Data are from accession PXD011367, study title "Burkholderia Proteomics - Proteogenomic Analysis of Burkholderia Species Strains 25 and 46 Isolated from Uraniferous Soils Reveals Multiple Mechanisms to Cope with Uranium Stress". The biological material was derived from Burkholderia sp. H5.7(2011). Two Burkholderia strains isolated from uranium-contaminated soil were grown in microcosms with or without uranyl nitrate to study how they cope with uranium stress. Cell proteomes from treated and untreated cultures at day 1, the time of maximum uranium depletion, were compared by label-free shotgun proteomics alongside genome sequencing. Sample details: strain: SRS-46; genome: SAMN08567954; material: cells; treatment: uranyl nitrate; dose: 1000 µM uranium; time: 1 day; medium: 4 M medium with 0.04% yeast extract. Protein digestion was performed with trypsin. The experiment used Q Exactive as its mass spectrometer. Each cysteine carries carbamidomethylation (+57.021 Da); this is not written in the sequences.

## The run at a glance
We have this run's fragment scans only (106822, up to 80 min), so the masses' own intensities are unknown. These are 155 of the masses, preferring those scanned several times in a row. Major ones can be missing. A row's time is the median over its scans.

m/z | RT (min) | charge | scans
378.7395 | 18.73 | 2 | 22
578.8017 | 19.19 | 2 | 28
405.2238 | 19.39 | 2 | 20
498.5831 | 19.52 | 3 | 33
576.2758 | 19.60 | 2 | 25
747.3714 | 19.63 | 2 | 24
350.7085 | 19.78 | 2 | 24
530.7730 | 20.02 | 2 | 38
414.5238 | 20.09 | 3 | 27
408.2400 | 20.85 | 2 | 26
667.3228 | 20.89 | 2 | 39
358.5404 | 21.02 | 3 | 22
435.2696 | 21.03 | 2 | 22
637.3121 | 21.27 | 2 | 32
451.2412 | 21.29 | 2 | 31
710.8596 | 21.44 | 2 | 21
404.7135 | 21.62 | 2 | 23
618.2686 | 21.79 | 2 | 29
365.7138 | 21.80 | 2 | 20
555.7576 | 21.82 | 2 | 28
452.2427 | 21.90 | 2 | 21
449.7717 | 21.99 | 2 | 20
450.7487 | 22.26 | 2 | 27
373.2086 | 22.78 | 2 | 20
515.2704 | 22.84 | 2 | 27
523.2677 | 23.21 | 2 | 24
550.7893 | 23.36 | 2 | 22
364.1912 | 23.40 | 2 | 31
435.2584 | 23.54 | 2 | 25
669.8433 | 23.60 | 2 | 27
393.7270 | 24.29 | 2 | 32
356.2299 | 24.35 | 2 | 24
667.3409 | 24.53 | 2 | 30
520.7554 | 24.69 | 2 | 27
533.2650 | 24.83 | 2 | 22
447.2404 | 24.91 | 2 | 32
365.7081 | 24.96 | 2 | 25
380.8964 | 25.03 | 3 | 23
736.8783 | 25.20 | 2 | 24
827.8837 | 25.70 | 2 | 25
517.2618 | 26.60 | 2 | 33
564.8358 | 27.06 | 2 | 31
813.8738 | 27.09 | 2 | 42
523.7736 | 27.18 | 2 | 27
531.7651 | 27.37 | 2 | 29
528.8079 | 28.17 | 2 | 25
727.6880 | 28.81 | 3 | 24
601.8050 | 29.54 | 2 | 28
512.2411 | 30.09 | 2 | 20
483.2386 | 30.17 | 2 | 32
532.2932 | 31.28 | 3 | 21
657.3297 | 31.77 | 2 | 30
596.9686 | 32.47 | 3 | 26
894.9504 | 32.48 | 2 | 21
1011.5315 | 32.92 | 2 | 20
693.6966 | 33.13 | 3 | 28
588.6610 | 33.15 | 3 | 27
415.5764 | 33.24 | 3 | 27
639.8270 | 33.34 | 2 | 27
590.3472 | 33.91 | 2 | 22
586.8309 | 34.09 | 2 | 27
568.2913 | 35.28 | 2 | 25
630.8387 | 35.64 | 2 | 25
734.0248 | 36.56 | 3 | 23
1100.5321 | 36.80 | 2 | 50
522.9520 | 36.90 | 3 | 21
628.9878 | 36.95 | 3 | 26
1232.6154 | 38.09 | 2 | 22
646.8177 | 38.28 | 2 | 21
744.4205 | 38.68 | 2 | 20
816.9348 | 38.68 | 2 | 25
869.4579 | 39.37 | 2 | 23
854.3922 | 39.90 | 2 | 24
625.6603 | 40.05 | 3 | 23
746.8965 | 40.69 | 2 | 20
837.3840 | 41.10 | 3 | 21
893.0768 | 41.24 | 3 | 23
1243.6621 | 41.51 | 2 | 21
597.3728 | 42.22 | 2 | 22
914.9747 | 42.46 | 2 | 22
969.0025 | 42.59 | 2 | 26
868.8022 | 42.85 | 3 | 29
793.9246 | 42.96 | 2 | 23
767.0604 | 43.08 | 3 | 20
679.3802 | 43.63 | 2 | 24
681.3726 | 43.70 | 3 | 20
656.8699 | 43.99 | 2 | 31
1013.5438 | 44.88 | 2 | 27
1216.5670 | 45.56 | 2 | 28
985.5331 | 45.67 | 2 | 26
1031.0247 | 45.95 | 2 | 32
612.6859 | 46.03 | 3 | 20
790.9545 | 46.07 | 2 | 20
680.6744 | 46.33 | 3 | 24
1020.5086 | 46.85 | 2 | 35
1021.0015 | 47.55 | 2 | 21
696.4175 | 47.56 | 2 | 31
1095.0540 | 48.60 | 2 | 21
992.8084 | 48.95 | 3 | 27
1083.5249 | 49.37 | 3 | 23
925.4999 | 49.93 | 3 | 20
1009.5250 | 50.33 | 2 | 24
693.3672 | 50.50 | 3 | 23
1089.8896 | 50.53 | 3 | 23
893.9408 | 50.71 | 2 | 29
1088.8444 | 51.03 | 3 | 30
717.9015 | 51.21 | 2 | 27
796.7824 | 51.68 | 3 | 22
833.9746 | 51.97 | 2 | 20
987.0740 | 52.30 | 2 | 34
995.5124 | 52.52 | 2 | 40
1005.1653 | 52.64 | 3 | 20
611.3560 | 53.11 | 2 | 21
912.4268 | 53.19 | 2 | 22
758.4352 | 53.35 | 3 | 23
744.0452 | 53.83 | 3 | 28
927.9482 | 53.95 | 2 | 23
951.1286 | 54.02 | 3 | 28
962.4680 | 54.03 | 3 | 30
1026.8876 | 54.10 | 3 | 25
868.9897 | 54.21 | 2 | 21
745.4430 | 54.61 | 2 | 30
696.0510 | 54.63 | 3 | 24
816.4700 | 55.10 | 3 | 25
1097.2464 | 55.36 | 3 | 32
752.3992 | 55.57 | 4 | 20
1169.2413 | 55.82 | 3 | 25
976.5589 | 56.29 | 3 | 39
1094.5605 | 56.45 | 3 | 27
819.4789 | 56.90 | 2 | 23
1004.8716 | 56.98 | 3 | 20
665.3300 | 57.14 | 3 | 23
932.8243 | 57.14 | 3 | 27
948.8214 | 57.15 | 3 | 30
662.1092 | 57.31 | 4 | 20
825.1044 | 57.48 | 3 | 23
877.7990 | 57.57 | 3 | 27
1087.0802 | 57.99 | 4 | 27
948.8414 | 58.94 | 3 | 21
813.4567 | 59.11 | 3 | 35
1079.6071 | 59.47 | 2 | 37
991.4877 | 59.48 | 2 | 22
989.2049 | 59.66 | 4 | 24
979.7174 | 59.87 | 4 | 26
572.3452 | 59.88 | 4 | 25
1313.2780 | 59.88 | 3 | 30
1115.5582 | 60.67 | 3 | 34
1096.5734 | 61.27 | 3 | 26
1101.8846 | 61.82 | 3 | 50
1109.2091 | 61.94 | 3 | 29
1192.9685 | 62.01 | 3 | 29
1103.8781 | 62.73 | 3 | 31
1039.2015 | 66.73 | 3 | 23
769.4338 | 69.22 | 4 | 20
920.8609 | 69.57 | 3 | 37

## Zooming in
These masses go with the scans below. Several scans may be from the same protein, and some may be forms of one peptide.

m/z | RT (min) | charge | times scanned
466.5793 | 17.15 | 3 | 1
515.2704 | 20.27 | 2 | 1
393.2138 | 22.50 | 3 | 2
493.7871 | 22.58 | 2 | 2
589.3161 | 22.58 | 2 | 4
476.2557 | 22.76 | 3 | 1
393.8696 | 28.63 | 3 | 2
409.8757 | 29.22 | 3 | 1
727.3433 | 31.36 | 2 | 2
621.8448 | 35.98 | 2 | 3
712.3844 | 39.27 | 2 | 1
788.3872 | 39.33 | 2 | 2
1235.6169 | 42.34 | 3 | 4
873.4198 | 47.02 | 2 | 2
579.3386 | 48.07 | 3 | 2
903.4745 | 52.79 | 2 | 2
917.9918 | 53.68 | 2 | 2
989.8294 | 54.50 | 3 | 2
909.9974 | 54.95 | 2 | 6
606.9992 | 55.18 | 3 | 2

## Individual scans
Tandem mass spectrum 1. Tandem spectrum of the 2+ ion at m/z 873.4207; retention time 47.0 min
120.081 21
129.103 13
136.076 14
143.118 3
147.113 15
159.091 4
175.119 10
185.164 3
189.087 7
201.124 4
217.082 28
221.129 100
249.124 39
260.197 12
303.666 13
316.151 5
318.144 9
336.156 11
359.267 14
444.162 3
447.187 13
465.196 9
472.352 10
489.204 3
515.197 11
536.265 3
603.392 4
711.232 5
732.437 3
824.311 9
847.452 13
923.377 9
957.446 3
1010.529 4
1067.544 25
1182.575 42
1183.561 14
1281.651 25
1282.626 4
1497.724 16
Assigned peaks: 147.113 y(1) +K, 260.197 y(2) +L, 359.267 y(3) +V, 472.352 y(4) +I, 603.392 y(5) +M, 732.437 y(6) +E, 847.452 y(7) +D, 1010.529 y(8) +Y, 1067.544 y(9) +G, 1182.575 y(10) +D, 1281.651 y(11) +V, 1497.724 y(13) +SE, 249.124 b(2) +TF, 336.156 b(3) +S, 465.196 b(4) +E, 129.103 y(1)-H2O, 318.144 b(3)-H2O, 447.187 b(4)-H2O, 221.129 a(2), 189.087 SE-CO internal, 217.082 SE internal, 316.151 SEV internal, 489.204 DEMI internal, 120.081 imm(F), 136.076 imm(Y)
Best match: TFSEVDGYDEMIVLK
Conf.: confident, 99%
Other possibilities: none in contention

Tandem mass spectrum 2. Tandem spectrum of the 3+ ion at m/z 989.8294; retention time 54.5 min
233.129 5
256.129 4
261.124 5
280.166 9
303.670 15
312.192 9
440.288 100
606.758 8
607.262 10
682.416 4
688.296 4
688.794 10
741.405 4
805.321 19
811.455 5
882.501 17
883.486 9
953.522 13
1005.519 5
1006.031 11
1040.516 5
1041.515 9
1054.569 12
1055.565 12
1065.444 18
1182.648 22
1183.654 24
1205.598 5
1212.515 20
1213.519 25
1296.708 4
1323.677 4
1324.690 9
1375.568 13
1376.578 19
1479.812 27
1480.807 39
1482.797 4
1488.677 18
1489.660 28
Assigned peaks: 440.288 y(4), 682.416 y(6) +LE, 811.455 y(7) +E, 882.501 y(8) +A, 953.522 y(9) +A, 1054.569 y(10) +T, 1182.648 y(12) +GA, 1479.812 y(15) +PSL, 805.321 b(8), 1065.444 b(10) +PY, 1212.515 b(11) +F, 606.758 b(11) 2+, 1375.568 b(12) +Y, 688.296 b(12) 2+, 1488.677 b(13) +L, 233.129 PY-CO internal, 261.124 PY internal, 607.262 b(11) 2+ 13C, 1055.565 y(10) 13C, 1183.654 y(12) 13C, 1213.519 b(11) 13C, 1376.578 b(12) 13C, 1480.807 y(15) 13C
Best match: GAHGFGYDPYFYLPSLGATAAELEPPVK
Conf.: probable, 90%
Other possibilities: none in contention

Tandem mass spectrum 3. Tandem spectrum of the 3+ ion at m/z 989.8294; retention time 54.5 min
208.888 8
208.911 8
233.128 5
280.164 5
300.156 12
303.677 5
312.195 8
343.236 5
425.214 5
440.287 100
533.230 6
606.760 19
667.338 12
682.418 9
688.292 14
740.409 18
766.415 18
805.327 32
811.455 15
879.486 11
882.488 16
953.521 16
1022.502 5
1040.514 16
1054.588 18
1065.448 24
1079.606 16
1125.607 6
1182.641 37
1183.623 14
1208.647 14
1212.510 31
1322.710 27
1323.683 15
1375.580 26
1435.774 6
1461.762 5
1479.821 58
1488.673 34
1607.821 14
The same precursor as scan 2 and at about the same time. Recurring here: that scan's y(4), y(6), y(7), y(8), y(9), y(10), y(12) and y(15).
Assigned peaks: 343.236 y(3) +PVK, 440.287 y(4) +P, 682.418 y(6) +LE, 811.455 y(7) +E, 882.488 y(8) +A, 953.521 y(9) +A, 1054.588 y(10) +T, 1125.607 y(11) +A, 1182.641 y(12) +G, 1479.821 y(15) +PSL, 740.409 y(15) 2+, 805.327 b(8), 1065.448 b(10) +PY, 533.230 b(10) 2+, 1212.510 b(11) +F, 606.760 b(11) 2+, 1375.580 b(12) +Y, 688.292 b(12) 2+, 1488.673 b(13) +L
Best match: GAHGFGYDPYFYLPSLGATAAELEPPVK
Conf.: confident, 99%
Other possibilities: none in contention

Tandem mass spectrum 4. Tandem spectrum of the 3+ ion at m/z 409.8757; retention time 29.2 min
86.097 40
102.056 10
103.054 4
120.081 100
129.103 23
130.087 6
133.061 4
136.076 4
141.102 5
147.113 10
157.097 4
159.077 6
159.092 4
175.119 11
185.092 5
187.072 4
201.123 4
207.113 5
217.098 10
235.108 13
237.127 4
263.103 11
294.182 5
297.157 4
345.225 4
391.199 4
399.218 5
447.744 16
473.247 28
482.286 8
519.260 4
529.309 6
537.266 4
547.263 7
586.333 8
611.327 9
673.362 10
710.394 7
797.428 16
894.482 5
Assigned peaks: 175.119 y(1) +R, 345.225 y(3) +AV, 482.286 y(4) +H, 611.327 y(5) +E, 710.394 y(6) +V, 797.428 y(7) +S, 399.218 y(7) 2+, 894.482 y(8) +P, 447.744 y(8) 2+, 263.103 b(2) +FD, 235.108 a(2), 157.097 PS-CO internal, 159.077 DA-CO internal, 185.092 PS internal, 187.072 DA internal, 102.056 imm(E), 120.081 imm(F)
Best match: FDAPSVEHAVR
Conf.: confident, 99%
Other possibilities: none in contention

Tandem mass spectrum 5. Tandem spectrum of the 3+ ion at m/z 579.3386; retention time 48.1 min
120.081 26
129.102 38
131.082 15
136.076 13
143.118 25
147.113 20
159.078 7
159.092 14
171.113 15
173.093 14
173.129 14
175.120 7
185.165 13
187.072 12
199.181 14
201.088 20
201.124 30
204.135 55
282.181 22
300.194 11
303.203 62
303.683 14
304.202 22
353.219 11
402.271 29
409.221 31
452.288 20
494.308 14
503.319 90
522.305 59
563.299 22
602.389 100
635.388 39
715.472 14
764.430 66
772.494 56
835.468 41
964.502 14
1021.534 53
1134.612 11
Assigned peaks: 147.113 y(1) +K, 204.135 y(2) +G, 303.203 y(3) +V, 402.271 y(4) +V, 503.319 y(5) +T, 602.389 y(6) +V, 715.472 y(7) +L, 772.494 y(8) +G, 159.078 b(2) +SA, 409.221 b(4) +LH, 522.305 b(5) +L, 635.388 b(6) +L, 764.430 b(7) +E, 835.468 b(8) +A, 964.502 b(9) +E, 1021.534 b(10) +G, 1134.612 b(11) +L, 129.102 y(1)-H2O, 131.082 a(2), 494.308 a(5), 143.118 GL-CO internal, 171.113 GL internal, 173.093 EA-CO internal, 173.129 VT-CO internal, 187.072 EG internal, 201.088 EA internal, 201.124 VT internal, 282.181 VTV-H2O internal, 300.194 VTV internal
Best match: SALHLLEAEGLVTVVGK
Conf.: confident, 99%
Other possibilities: none in contention

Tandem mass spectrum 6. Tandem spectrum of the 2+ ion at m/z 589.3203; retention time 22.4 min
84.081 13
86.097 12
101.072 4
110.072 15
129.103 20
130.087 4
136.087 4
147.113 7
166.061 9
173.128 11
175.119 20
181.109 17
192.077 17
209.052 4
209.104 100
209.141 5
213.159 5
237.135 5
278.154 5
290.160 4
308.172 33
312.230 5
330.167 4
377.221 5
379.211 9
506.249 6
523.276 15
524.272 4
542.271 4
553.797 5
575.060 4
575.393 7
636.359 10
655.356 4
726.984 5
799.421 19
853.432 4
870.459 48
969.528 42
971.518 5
Assigned peaks: 175.119 y(1) +R, 523.276 y(4) +PNH, 636.359 y(5) +L, 799.421 y(6) +Y, 870.459 y(7) +A, 969.528 y(8) +V, 553.797 y(9) 2+ +H, 209.104 b(2) +AH, 308.172 b(3) +V, 379.211 b(4) +A, 542.271 b(5) +Y, 655.356 b(6) +L, 506.249 y(4)-NH3, 853.432 y(7)-NH3, 290.160 b(3)-H2O, 181.109 a(2), 209.141 HV-CO internal, 237.135 HV internal, 86.097 imm(L/I), 110.072 imm(H)
Best match: AHVAYLPNHR
Conf.: probable, 90%
Other possibilities: none in contention

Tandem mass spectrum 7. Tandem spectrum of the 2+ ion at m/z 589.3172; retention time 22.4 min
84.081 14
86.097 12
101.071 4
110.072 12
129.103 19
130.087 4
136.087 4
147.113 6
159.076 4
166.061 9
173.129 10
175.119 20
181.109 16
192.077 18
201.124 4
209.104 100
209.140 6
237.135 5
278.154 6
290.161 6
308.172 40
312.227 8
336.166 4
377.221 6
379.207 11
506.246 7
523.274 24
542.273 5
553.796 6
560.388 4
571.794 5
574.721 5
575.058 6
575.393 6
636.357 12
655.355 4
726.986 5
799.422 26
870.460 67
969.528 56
The same precursor as scan 6 and at about the same time. The peaks in common include scan 6's b(6), y(1), y(4), y(5), y(6), y(7), y(8) and y(9) 2+.
Assigned peaks: 175.119 y(1) +R, 523.274 y(4) +PNH, 636.357 y(5) +L, 799.422 y(6) +Y, 870.460 y(7) +A, 969.528 y(8) +V, 553.796 y(9) 2+ +H, 209.104 b(2) +AH, 308.172 b(3) +V, 379.207 b(4) +A, 542.273 b(5) +Y, 655.355 b(6) +L, 506.246 y(4)-NH3, 290.161 b(3)-H2O, 181.109 a(2), 209.140 HV-CO internal, 237.135 HV internal, 86.097 imm(L/I), 110.072 imm(H)
Best match: AHVAYLPNHR
Conf.: confident, 99%
Other possibilities: none in contention

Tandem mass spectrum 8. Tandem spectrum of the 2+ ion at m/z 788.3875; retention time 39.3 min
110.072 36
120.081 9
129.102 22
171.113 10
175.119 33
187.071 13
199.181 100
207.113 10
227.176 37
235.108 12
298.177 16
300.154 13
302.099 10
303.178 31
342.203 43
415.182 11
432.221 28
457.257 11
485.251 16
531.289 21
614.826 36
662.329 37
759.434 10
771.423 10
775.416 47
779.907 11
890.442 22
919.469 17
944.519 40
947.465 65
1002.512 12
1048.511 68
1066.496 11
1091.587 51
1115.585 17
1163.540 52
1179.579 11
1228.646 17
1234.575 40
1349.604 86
Assigned peaks: 175.119 y(1) +R, 303.178 y(2) +Q, 432.221 y(3) +E, 1048.511 y(9), 1163.540 y(10) +D, 1234.575 y(11) +A, 1349.604 y(12) +D, 227.176 b(2) +IL, 342.203 b(3) +D, 771.423 y(6)-H2O, 199.181 a(2), 187.071 DA internal, 300.154 LDA internal, 302.099 DAD internal, 415.182 LDAD internal
Best match: ILDADSGDIMLEQR
Conf.: confident, 99%
Other possibilities: none in contention

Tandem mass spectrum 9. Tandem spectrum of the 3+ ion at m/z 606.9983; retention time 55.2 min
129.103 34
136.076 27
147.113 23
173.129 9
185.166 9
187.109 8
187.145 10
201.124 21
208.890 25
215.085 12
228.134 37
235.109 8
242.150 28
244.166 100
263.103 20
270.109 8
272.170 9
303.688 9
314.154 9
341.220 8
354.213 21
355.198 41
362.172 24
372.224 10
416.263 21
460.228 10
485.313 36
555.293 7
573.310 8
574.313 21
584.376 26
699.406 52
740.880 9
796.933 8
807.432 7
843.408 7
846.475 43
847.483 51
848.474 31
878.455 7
Assigned peaks: 147.113 y(1) +K, 244.166 y(2) +P, 372.224 y(3) +Q, 485.313 y(4) +L, 584.376 y(5) +V, 699.406 y(6) +D, 846.475 y(7) +F, 460.228 b(4), 573.310 b(5) +I, 129.103 y(1)-H2O, 354.213 y(3)-H2O, 355.198 y(3)-NH3, 215.085 b(2)-H2O, 314.154 b(3)-H2O, 555.293 b(5)-H2O, 843.408 b(8)-NH3, 173.129 TV-CO internal, 201.124 TV internal, 228.134 VQ internal, 235.109 FD-CO internal, 242.150 QI internal, 263.103 FD internal, 341.220 VQI internal, 362.172 FDV internal
Best match: MTVQIADTLFDVLQPK
Conf.: confident, 99%
Other possibilities: none in contention

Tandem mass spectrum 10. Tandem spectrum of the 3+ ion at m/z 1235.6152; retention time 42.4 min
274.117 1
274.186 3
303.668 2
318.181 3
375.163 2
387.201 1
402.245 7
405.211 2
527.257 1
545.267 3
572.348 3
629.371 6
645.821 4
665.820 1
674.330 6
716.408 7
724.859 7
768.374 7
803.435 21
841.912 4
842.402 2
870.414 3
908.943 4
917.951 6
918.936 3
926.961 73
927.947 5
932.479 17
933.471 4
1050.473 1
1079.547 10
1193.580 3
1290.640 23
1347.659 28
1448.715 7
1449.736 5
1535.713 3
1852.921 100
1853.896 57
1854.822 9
Assigned peaks: none
Best match: unassigned

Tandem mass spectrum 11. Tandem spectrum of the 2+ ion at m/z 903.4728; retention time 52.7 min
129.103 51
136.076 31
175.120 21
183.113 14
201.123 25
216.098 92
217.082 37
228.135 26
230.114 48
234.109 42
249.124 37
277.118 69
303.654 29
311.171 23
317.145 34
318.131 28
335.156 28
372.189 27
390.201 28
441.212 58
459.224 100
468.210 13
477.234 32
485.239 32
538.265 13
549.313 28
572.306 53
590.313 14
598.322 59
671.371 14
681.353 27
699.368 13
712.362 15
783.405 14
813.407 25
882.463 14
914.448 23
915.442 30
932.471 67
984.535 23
Assigned peaks: 234.109 y(2) +NT, 335.156 y(3) +T, 932.471 y(9), 277.118 b(2) +EF, 390.201 b(3) +L, 477.234 b(4) +S, 590.313 b(5) +I, 216.098 y(2)-H2O, 217.082 y(2)-NH3, 317.145 y(3)-H2O, 318.131 y(3)-NH3, 914.448 y(9)-H2O, 915.442 y(9)-NH3, 372.189 b(3)-H2O, 459.224 b(4)-H2O, 572.306 b(5)-H2O, 671.371 b(6)-H2O, 249.124 a(2), 183.113 LS-H2O internal, 201.123 LS internal, 228.135 NL internal, 485.239 PSSVN internal, 598.322 PSSVNL internal
Best match: EFLSIVANPSSVNLTNT
Conf.: probable, 90%
Other possibilities: none in contention

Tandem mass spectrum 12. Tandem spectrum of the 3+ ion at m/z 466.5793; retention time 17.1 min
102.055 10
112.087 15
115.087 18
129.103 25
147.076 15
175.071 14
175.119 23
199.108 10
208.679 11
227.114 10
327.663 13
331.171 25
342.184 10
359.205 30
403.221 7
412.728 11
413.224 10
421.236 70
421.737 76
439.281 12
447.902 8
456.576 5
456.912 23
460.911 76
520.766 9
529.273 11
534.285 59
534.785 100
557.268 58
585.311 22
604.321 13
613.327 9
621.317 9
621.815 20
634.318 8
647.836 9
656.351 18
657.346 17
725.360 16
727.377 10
Assigned peaks: 175.119 y(1) +R, 359.205 y(3) +PS, 421.236 y(8) 2+, 534.285 y(10) 2+ +PE, 175.071 b(2) +SS, 331.171 b(3) +R, 557.268 b(5) +PE, 327.663 b(6) 2+ +P, 725.360 b(7) +A, 585.311 y(5)-NH3, 656.351 y(6)-NH3, 727.377 y(7)-NH3, 412.728 y(8)-NH3 2+, 147.076 a(2), 529.273 a(5), 460.911 prec-NH3 3+, 102.055 imm(E), 112.087 imm(R-NH3), 421.737 y(8) 2+ 13C
Best match: SSRPEPAASRPSR
Conf.: confident, 99%
Other possibilities: none in contention

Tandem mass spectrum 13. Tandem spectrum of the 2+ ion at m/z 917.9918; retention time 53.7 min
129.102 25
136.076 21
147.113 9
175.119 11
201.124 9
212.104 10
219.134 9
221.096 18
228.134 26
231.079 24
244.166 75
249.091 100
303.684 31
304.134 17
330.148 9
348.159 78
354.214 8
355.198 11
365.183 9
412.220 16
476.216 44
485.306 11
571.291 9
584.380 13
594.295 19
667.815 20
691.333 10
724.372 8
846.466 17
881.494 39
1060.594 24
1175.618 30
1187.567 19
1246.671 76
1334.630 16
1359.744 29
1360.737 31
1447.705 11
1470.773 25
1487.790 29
Compared with scan 9, this peptide measures about 16.00 Da heavier. The peaks in common include scan 9's y(1), y(2), y(4), y(5) and y(7). Shifted by that mass: scan 9's b(4) to 476.216.
Assigned peaks: 147.113 y(1) +K, 244.166 y(2) +P, 485.306 y(4) +LQ, 584.380 y(5) +V, 846.466 y(7) +FD, 1060.594 y(9) +TL, 1175.618 y(10) +D, 1246.671 y(11) +A, 1359.744 y(12) +I, 1487.790 y(13) +Q, 249.091 b(2) +M[Oxidation]T, 348.159 b(3) +V, 476.216 b(4) +Q, 129.102 y(1)-H2O, 354.214 y(3)-H2O, 355.198 y(3)-NH3, 1470.773 y(13)-NH3, 231.079 b(2)-H2O, 330.148 b(3)-H2O, 412.220 b(4)-CH4SO, 571.291 b(5)-H2O, 221.096 a(2), 201.124 TV internal, 228.134 VQ internal, 1360.737 y(12) 13C
Best match: M[Oxidation]TVQIADTLFDVLQPK
Conf.: confident, 99%
Other possibilities: none in contention

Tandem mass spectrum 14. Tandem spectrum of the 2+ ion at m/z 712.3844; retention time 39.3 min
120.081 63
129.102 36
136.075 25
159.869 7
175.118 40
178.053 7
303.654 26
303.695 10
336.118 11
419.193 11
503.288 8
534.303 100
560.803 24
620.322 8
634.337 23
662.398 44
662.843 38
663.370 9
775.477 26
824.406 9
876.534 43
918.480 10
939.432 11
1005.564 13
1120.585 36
Assigned peaks: 175.118 y(1) +R, 534.303 y(4) +PYV, 662.398 y(5) +K, 775.477 y(6) +L, 876.534 y(7) +T, 1005.564 y(8) +E, 503.288 y(8) 2+, 1120.585 y(9) +D, 560.803 y(9) 2+, 634.337 y(10) 2+ +F, 662.843 y(11) 2+ +G, 419.193 b(4), 129.102 a(2), 120.081 imm(F), 136.075 imm(Y)
Best match: VGFDETLKPYVR
Conf.: confident, 99%
Other possibilities: none in contention

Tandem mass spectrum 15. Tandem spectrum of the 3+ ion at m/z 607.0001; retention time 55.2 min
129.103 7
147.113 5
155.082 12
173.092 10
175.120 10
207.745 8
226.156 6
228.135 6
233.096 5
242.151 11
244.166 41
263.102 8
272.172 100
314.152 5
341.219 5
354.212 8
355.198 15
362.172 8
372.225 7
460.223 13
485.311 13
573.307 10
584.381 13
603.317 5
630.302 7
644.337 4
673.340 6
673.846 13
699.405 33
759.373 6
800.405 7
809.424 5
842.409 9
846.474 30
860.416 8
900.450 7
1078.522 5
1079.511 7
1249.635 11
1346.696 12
Same precursor as scan 9 and at about the same time. The peaks in common include that scan's b(5), y(1), y(2), y(3), y(4), y(5), y(6) and y(7).
Assigned peaks: 147.113 y(1) +K, 244.166 y(2) +P, 372.225 y(3) +Q, 485.311 y(4) +L, 584.381 y(5) +V, 699.405 y(6) +D, 846.474 y(7) +F, 233.096 b(2) +MT, 460.223 b(4) +VQ, 573.307 b(5) +I, 759.373 b(7) +AD, 860.416 b(8) +T, 129.103 y(1)-H2O, 226.156 y(2)-H2O, 354.212 y(3)-H2O, 355.198 y(3)-NH3, 314.152 b(3)-H2O, 842.409 b(8)-H2O, 228.135 VQ internal, 242.151 QI internal, 263.102 FD internal, 341.219 VQI internal, 362.172 FDV internal
Best match: MTVQIADTLFDVLQPK
Conf.: probable, 90%
Other possibilities: none in contention

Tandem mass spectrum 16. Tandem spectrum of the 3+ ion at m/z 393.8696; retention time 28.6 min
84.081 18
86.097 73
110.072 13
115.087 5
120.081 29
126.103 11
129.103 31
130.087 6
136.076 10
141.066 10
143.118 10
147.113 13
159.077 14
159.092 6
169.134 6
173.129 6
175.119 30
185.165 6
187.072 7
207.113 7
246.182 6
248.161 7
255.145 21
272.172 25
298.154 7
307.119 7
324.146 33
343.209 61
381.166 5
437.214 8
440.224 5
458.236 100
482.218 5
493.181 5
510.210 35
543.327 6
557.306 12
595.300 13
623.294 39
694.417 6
Assigned peaks: 175.119 y(1) +R, 272.172 y(2) +P, 343.209 y(3) +A, 458.236 y(4) +D, 557.306 y(5) +V, 324.146 b(2) +WH, 381.166 b(3) +G, 510.210 b(4) +E, 623.294 b(5) +I, 255.145 y(2)-NH3, 440.224 y(4)-H2O, 482.218 a(4), 595.300 a(5), 159.077 GE-CO internal, 187.072 GE internal, 437.214 HGEI internal, 86.097 imm(L/I), 110.072 imm(H), 159.092 imm(W)
Best match: WHGEIVDAPR
Conf.: confident, 99%
Other possibilities: none in contention

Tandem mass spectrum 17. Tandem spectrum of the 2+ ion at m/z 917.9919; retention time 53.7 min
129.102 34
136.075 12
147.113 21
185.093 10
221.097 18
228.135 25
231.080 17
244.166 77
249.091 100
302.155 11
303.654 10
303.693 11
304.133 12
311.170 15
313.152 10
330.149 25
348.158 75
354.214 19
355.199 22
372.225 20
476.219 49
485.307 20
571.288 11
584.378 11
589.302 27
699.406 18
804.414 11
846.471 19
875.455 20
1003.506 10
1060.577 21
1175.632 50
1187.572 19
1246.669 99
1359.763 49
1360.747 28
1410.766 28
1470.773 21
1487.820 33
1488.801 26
The same precursor as scan 13 and at about the same time. Shared peaks include that scan's y(2), y(4), y(5), y(7), y(10), y(11), y(12) and y(13).
Assigned peaks: 147.113 y(1) +K, 244.166 y(2) +P, 372.225 y(3) +Q, 485.307 y(4) +L, 584.378 y(5) +V, 699.406 y(6) +D, 846.471 y(7) +F, 1175.632 y(10) +DTL, 1246.669 y(11) +A, 1359.763 y(12) +I, 1487.820 y(13) +Q, 249.091 b(2) +M[Oxidation]T, 348.158 b(3) +V, 476.219 b(4) +Q, 589.302 b(5) +I, 129.102 y(1)-H2O, 354.214 y(3)-H2O, 355.199 y(3)-NH3, 1470.773 y(13)-NH3, 185.093 b(2)-CH4SO, 231.080 b(2)-H2O, 330.149 b(3)-H2O, 571.288 b(5)-H2O, 221.097 a(2), 228.135 VQ internal
Best match: M[Oxidation]TVQIADTLFDVLQPK
Conf.: confident, 99%
Other possibilities: none in contention

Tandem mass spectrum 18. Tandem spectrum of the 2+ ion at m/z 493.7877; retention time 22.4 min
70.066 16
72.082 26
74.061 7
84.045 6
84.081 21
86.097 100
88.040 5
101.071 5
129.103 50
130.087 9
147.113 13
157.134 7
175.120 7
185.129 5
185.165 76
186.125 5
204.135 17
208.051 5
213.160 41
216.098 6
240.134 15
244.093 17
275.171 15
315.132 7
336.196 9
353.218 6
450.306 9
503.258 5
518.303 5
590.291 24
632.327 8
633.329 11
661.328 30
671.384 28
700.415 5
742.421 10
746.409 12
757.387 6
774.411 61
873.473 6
Assigned peaks: 147.113 y(1) +K, 204.135 y(2) +G, 275.171 y(3) +A, 503.258 y(5) +NN, 590.291 y(6) +S, 661.328 y(7) +A, 774.411 y(8) +L, 873.473 y(9) +V, 213.160 b(2) +IV, 129.103 y(1)-H2O, 130.087 y(1)-NH3, 186.125 y(2)-H2O, 757.387 y(8)-NH3, 185.165 a(2), 157.134 LA-CO internal, 185.129 LA internal, 72.082 imm(V), 84.081 imm(K-NH3), 86.097 imm(L/I)
Best match: IVLASNNAGK
Conf.: confident, 99%
Other possibilities: none in contention

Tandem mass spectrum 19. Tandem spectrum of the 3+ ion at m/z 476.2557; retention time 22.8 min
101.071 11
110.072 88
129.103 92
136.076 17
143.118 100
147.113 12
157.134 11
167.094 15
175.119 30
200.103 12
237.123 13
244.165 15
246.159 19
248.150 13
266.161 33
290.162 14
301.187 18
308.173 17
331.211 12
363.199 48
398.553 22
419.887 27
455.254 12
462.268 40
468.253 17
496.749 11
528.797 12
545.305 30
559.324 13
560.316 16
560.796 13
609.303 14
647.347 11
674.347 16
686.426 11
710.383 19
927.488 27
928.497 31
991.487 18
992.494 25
Assigned peaks: 175.119 y(1) +R, 363.199 y(3) +TS, 462.268 y(4) +V, 609.303 y(5) +M[Oxidation], 991.487 y(9), 308.173 b(3) +GIH, 545.305 y(5)-CH4SO, 674.347 y(6)-CH4SO, 927.488 y(9)-CH4SO, 290.162 b(3)-H2O, 143.118 a(2), 110.072 imm(H), 928.497 y(9)-CH4SO 13C
Best match: GIHKPGVEM[Oxidation]VTSR
Conf.: confident, 99%
Other possibilities: none in contention

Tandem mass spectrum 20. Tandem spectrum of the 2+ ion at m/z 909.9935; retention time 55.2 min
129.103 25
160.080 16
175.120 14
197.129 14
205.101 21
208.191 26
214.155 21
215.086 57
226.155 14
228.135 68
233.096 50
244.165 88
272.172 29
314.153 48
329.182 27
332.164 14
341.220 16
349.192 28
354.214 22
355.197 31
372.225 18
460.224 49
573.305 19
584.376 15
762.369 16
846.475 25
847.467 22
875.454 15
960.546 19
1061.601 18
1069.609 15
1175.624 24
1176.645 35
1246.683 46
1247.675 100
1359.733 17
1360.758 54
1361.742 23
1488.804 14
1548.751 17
The same neutral mass as scan 9, at another charge and at about the same time. Recurring here: that scan's b(4), b(5), y(2), y(3), y(5) and y(7).
Assigned peaks: 244.165 y(2) +PK, 372.225 y(3) +Q, 584.376 y(5) +VL, 846.475 y(7) +FD, 1175.624 y(10) +DTL, 1246.683 y(11) +A, 1359.733 y(12) +I, 233.096 b(2) +MT, 332.164 b(3) +V, 460.224 b(4) +Q, 573.305 b(5) +I, 129.103 y(1)-H2O, 226.155 y(2)-H2O, 354.214 y(3)-H2O, 355.197 y(3)-NH3, 215.086 b(2)-H2O, 314.153 b(3)-H2O, 205.101 a(2), 228.135 VQ internal, 329.182 TVQ internal, 341.220 VQI internal
Best match: MTVQIADTLFDVLQPK
Conf.: confident, 99%
Other possibilities: none in contention

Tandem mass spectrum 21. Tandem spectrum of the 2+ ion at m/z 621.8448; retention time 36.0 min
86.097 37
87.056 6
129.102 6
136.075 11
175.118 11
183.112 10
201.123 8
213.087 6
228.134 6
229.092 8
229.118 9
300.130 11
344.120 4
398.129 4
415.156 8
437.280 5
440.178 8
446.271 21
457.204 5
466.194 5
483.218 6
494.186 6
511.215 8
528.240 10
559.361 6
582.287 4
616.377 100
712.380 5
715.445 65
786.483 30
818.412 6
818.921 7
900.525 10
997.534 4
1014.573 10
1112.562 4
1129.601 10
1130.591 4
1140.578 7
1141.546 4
Assigned peaks: 175.118 y(1) +R, 616.377 y(4) +RVW, 715.445 y(5) +V, 786.483 y(6) +A, 1129.601 y(9) +MPD, 457.204 b(4), 528.240 b(5) +A, 1112.562 y(9)-NH3, 213.087 PD internal, 86.097 imm(L/I)
Best match: IMPDAVRVWR
Conf.: likely, 80%
Other possibilities: another sequence or form (unlikely, 20%)

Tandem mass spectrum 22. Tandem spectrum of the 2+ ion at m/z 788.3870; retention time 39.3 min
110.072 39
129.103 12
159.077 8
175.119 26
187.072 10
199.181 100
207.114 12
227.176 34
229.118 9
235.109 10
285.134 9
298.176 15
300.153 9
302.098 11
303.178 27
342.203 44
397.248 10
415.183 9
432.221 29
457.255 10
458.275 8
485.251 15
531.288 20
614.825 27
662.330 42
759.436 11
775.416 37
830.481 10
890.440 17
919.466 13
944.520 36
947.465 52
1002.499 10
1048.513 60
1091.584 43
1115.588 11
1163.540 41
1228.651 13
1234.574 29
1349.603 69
Same precursor as scan 8 and at about the same time. The peaks in common include scan 8's b(3), y(1), y(2), y(3), y(9), y(10), y(11) and y(12).
Assigned peaks: 175.119 y(1) +R, 303.178 y(2) +Q, 432.221 y(3) +E, 1048.513 y(9), 1163.540 y(10) +D, 1234.574 y(11) +A, 1349.603 y(12) +D, 227.176 b(2) +IL, 342.203 b(3) +D, 199.181 a(2), 159.077 DA-CO internal, 187.072 DA internal, 229.118 LD internal, 300.153 LDA internal, 302.098 DAD internal, 415.183 LDAD internal
Best match: ILDADSGDIMLEQR
Conf.: confident, 99%
Other possibilities: none in contention

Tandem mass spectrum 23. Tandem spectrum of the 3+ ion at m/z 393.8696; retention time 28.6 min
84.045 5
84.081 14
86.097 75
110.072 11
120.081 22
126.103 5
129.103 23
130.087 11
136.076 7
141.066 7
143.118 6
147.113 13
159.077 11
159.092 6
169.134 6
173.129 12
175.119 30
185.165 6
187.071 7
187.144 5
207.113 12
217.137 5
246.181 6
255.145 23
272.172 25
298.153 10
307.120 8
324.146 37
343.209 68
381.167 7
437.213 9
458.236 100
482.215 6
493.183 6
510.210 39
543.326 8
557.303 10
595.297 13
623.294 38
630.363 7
The same precursor as scan 16 and at about the same time. Shared peaks include that scan's b(3), b(4), b(5), y(1), y(2), y(3), y(4) and y(5).
Assigned peaks: 175.119 y(1) +R, 272.172 y(2) +P, 343.209 y(3) +A, 458.236 y(4) +D, 557.303 y(5) +V, 324.146 b(2) +WH, 381.167 b(3) +G, 510.210 b(4) +E, 623.294 b(5) +I, 255.145 y(2)-NH3, 482.215 a(4), 595.297 a(5), 159.077 GE-CO internal, 187.071 GE internal, 437.213 HGEI internal, 84.045 imm(E-H2O), 86.097 imm(L/I), 110.072 imm(H), 159.092 imm(W)
Best match: WHGEIVDAPR
Conf.: confident, 99%
Other possibilities: none in contention

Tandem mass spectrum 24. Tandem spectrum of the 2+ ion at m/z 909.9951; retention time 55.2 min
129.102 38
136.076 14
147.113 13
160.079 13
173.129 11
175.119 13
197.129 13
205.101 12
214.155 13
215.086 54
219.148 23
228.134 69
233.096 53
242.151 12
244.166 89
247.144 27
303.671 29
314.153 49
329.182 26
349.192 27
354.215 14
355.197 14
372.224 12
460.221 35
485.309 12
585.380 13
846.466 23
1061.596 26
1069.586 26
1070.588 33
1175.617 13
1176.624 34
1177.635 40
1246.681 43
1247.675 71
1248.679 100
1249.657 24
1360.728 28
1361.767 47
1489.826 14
Same neutral mass as scan 9, in a different charge state and at about the same time. Recurring here: scan 9's b(4), y(1), y(2), y(3), y(4) and y(7).
Assigned peaks: 147.113 y(1) +K, 244.166 y(2) +P, 372.224 y(3) +Q, 485.309 y(4) +L, 846.466 y(7) +FDV, 1175.617 y(10) +DTL, 1246.681 y(11) +A, 233.096 b(2) +MT, 460.221 b(4) +VQ, 129.102 y(1)-H2O, 354.215 y(3)-H2O, 355.197 y(3)-NH3, 215.086 b(2)-H2O, 314.153 b(3)-H2O, 205.101 a(2), 329.182 TVQ internal
Best match: MTVQIADTLFDVLQPK
Conf.: confident, 99%
Other possibilities: none in contention

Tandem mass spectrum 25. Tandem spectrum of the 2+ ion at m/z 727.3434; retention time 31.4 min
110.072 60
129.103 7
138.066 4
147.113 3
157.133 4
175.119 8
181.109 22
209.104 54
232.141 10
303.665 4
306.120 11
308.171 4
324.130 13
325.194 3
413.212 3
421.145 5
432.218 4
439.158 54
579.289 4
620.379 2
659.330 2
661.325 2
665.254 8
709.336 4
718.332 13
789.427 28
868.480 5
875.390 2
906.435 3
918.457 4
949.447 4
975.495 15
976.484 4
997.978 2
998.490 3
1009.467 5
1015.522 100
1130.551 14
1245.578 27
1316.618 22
Assigned peaks: 175.119 y(1) +R, 232.141 y(2) +G, 432.218 y(4) +AE, 579.289 y(5) +F, 789.427 y(7) +PL, 1015.522 y(9) +PE, 1130.551 y(10) +D, 1245.578 y(11) +D, 1316.618 y(12) +A, 209.104 b(2) +HA, 324.130 b(3) +D, 439.158 b(4) +D, 665.254 b(6) +PE, 875.390 b(8) +PL, 998.490 y(9)-NH3, 306.120 b(3)-H2O, 421.145 b(4)-H2O, 181.109 a(2), 718.332 prec-H2O 2+, 110.072 imm(H)
Best match: HADDPEPLFAEGR
Conf.: confident, 99%
Other possibilities: none in contention

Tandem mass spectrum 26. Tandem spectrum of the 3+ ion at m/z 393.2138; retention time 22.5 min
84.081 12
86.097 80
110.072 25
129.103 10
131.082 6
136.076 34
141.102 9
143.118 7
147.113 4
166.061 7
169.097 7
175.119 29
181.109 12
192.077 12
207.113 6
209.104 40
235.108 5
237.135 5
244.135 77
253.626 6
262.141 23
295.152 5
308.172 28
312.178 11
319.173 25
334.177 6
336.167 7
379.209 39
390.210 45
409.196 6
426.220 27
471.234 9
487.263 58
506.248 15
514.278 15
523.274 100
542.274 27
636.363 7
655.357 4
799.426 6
Same neutral mass as scan 7, at another charge and at about the same time. Shared peaks include that scan's b(3), b(4), b(5), b(6), y(1), y(4), y(5) and y(6).
Assigned peaks: 175.119 y(1) +R, 312.178 y(2) +H, 426.220 y(3) +N, 523.274 y(4) +P, 262.141 y(4) 2+, 636.363 y(5) +L, 799.426 y(6) +Y, 209.104 b(2) +AH, 308.172 b(3) +V, 379.209 b(4) +A, 542.274 b(5) +Y, 655.357 b(6) +L, 295.152 y(2)-NH3, 409.196 y(3)-NH3, 506.248 y(4)-NH3, 253.626 y(4)-NH3 2+, 319.173 b(6)-H2O 2+, 181.109 a(2), 514.278 a(5), 207.113 AY-CO internal, 235.108 AY internal, 237.135 HV internal, 334.177 VAY internal, 471.234 HVAY internal, 86.097 imm(L/I), 110.072 imm(H), 136.076 imm(Y)
Best match: AHVAYLPNHR
Conf.: confident, 99%
Other possibilities: none in contention

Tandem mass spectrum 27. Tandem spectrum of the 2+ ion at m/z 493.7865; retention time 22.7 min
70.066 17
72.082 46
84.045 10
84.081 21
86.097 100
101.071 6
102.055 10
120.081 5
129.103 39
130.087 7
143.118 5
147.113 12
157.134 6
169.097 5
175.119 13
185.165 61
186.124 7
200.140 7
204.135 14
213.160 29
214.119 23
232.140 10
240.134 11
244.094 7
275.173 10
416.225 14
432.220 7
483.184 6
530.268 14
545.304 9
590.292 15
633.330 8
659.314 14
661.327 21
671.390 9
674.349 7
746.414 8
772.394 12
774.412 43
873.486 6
The same precursor as scan 18 and at about the same time. The peaks in common include that scan's b(2), y(1), y(2), y(3), y(6), y(7), y(8) and y(9).
Assigned peaks: 147.113 y(1) +K, 204.135 y(2) +G, 275.173 y(3) +A, 590.292 y(6) +SNN, 661.327 y(7) +A, 774.412 y(8) +L, 873.486 y(9) +V, 213.160 b(2) +IV, 129.103 y(1)-H2O, 130.087 y(1)-NH3, 186.124 y(2)-H2O, 185.165 a(2), 72.082 imm(V), 84.081 imm(K-NH3), 86.097 imm(L/I)
Best match: IVLASNNAGK
Conf.: confident, 99%
Other possibilities: none in contention

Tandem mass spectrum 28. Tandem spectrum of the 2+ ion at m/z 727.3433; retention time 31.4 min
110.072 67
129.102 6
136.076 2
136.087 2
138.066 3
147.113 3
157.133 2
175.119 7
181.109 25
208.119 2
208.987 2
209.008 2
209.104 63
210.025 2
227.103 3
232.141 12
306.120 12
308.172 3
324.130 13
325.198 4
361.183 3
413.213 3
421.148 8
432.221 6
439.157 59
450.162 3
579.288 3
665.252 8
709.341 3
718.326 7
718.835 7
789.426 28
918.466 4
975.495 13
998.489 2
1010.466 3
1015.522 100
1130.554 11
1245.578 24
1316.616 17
The same precursor as scan 25 and at about the same time. Shared peaks include that scan's y(2), y(4), y(5), y(7), y(9), y(10), y(11) and y(12).
Assigned peaks: 175.119 y(1) +R, 232.141 y(2) +G, 361.183 y(3) +E, 432.221 y(4) +A, 579.288 y(5) +F, 789.426 y(7) +PL, 918.466 y(8) +E, 1015.522 y(9) +P, 1130.554 y(10) +D, 1245.578 y(11) +D, 1316.616 y(12) +A, 209.104 b(2) +HA, 324.130 b(3) +D, 439.157 b(4) +D, 665.252 b(6) +PE, 998.489 y(9)-NH3, 306.120 b(3)-H2O, 421.148 b(4)-H2O, 181.109 a(2), 227.103 PE internal, 110.072 imm(H)
Best match: HADDPEPLFAEGR
Conf.: confident, 99%
Other possibilities: none in contention

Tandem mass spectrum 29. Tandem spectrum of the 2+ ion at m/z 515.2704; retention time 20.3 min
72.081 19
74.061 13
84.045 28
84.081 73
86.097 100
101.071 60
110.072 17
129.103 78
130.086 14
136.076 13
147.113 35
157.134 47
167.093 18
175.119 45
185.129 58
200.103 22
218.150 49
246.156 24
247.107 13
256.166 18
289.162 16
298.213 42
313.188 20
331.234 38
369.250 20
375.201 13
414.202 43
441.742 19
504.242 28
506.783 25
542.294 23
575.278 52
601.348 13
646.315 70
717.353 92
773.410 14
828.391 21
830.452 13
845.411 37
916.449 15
Assigned peaks: 175.119 y(1) +R, 246.156 y(2) +A, 375.201 y(3) +E, 504.242 y(4) +E, 575.278 y(5) +A, 646.315 y(6) +A, 717.353 y(7) +A, 845.411 y(8) +Q, 916.449 y(9) +A, 185.129 b(2) +LA, 313.188 b(3) +Q, 828.391 y(8)-NH3, 414.202 y(8)-H2O 2+, 157.134 a(2), 200.103 AQ internal, 84.045 imm(E-H2O), 86.097 imm(L/I), 101.071 imm(Q)
Best match: LAQAAAEEAR
Conf.: confident, 99%
Other possibilities: none in contention

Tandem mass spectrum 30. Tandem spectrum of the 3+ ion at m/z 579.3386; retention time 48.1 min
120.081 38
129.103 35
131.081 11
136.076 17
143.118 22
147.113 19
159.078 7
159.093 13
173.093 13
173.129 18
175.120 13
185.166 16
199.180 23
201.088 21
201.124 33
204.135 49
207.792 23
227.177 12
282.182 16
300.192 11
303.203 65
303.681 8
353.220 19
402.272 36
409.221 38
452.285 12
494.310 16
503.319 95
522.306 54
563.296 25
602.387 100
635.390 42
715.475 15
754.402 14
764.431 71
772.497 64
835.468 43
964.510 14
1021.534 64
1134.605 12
Same precursor as scan 5 and at about the same time. The peaks in common include scan 5's y(1), y(2), y(3), y(4), y(5), y(6), y(7) and y(8).
Assigned peaks: 147.113 y(1) +K, 204.135 y(2) +G, 303.203 y(3) +V, 402.272 y(4) +V, 503.319 y(5) +T, 602.387 y(6) +V, 715.475 y(7) +L, 772.497 y(8) +G, 159.078 b(2) +SA, 409.221 b(4) +LH, 522.306 b(5) +L, 635.390 b(6) +L, 764.431 b(7) +E, 835.468 b(8) +A, 964.510 b(9) +E, 1021.534 b(10) +G, 129.103 y(1)-H2O, 131.081 a(2), 494.310 a(5), 173.093 EA-CO internal, 173.129 VT-CO internal, 199.180 LL-CO internal, 201.088 EA internal, 201.124 VT internal, 227.177 LL internal, 282.182 VTV-H2O internal, 300.192 VTV internal
Best match: SALHLLEAEGLVTVVGK
Conf.: confident, 99%
Other possibilities: none in contention

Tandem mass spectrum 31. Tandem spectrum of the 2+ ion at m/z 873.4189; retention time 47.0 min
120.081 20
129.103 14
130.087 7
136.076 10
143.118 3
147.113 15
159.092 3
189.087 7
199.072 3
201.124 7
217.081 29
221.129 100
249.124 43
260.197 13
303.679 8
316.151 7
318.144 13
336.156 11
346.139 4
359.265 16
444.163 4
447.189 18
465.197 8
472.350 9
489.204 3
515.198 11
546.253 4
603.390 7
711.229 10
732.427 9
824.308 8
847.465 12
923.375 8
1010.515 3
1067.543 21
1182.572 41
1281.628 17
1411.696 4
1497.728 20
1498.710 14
The same precursor as scan 1 and at about the same time. Shared peaks include that scan's y(5), y(6), y(7), y(8), y(9), y(10), y(11) and y(13).
Assigned peaks: 147.113 y(1) +K, 260.197 y(2) +L, 359.265 y(3) +V, 472.350 y(4) +I, 603.390 y(5) +M, 732.427 y(6) +E, 847.465 y(7) +D, 1010.515 y(8) +Y, 1067.543 y(9) +G, 1182.572 y(10) +D, 1281.628 y(11) +V, 1497.728 y(13) +SE, 249.124 b(2) +TF, 336.156 b(3) +S, 465.197 b(4) +E, 129.103 y(1)-H2O, 130.087 y(1)-NH3, 318.144 b(3)-H2O, 447.189 b(4)-H2O, 546.253 b(5)-H2O, 221.129 a(2), 189.087 SE-CO internal, 199.072 SE-H2O internal, 217.081 SE internal, 316.151 SEV internal, 489.204 DEMI internal, 120.081 imm(F), 136.076 imm(Y)
Best match: TFSEVDGYDEMIVLK
Conf.: confident, 99%
Other possibilities: none in contention

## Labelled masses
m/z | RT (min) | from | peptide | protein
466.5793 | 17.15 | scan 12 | SSRPEPAASRPSR | folE
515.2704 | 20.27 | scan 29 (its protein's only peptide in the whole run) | LAQAAAEEAR | tadA (rests on one peptide)
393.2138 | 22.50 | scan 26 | AHVAYLPNHR | folE
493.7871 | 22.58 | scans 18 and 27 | IVLASNNAGK | rdgB
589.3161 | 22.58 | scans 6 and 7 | AHVAYLPNHR | folE
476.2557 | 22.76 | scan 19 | GIHKPGVEM[Oxidation]VTSR | folE
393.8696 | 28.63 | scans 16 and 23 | WHGEIVDAPR | rdgB
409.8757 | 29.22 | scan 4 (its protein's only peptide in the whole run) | FDAPSVEHAVR | Aminopeptidase (A0AAW3NK61) (rests on one peptide)
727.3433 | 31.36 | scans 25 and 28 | HADDPEPLFAEGR | rdgB
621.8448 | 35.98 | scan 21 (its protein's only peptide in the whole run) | IMPDAVRVWR (uncertain) | FAD-binding monooxygenase (A0A1B4PQ36), if the peptide is right (rests on one peptide)
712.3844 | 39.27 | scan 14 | VGFDETLKPYVR | WGR domain (A0AAE8NBU7)
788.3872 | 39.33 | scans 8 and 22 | ILDADSGDIMLEQR | GntR family transcriptional regulator (A0AAW3NC62)
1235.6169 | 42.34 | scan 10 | unlabelled | -
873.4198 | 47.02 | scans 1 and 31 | TFSEVDGYDEMIVLK | folE
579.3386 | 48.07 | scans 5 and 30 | SALHLLEAEGLVTVVGK | GntR family transcriptional regulator (A0AAW3NC62)
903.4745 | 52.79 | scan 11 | EFLSIVANPSSVNLTNT | folE
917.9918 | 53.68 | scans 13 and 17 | M[Oxidation]TVQIADTLFDVLQPK | folE
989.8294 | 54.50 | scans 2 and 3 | GAHGFGYDPYFYLPSLGATAAELEPPVK | rdgB
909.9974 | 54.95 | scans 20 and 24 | MTVQIADTLFDVLQPK | folE
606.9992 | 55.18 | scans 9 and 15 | MTVQIADTLFDVLQPK | folE

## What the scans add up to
- Scans 1, 6, 7, 9, 11, 12, 13, 15, 17, 19, 20, 24, 26 and 31: 6 peptides of GTP cyclohydrolase 1 (folE, A0A102KH21, Burkholderia ubonensis). These scans cover residues 5-17, 69-83, 102-111, 135-150, 167-179 and 193-209 of its 209 residues.
- Scans 2, 3, 16, 18, 23, 25, 27 and 28: 4 peptides of dITP/XTP pyrophosphatase (rdgB, A0AB74D9T3, Burkholderia ubonensis). These scans cover residues 13-22 and 137-187 of its 208 residues.
- Scans 5, 8, 22 and 30: 2 peptides of GntR family transcriptional regulator (WK53_27395, A0AAW3NC62, Burkholderia ubonensis). These scans cover residues 49-65 and 115-128 of its 216 residues.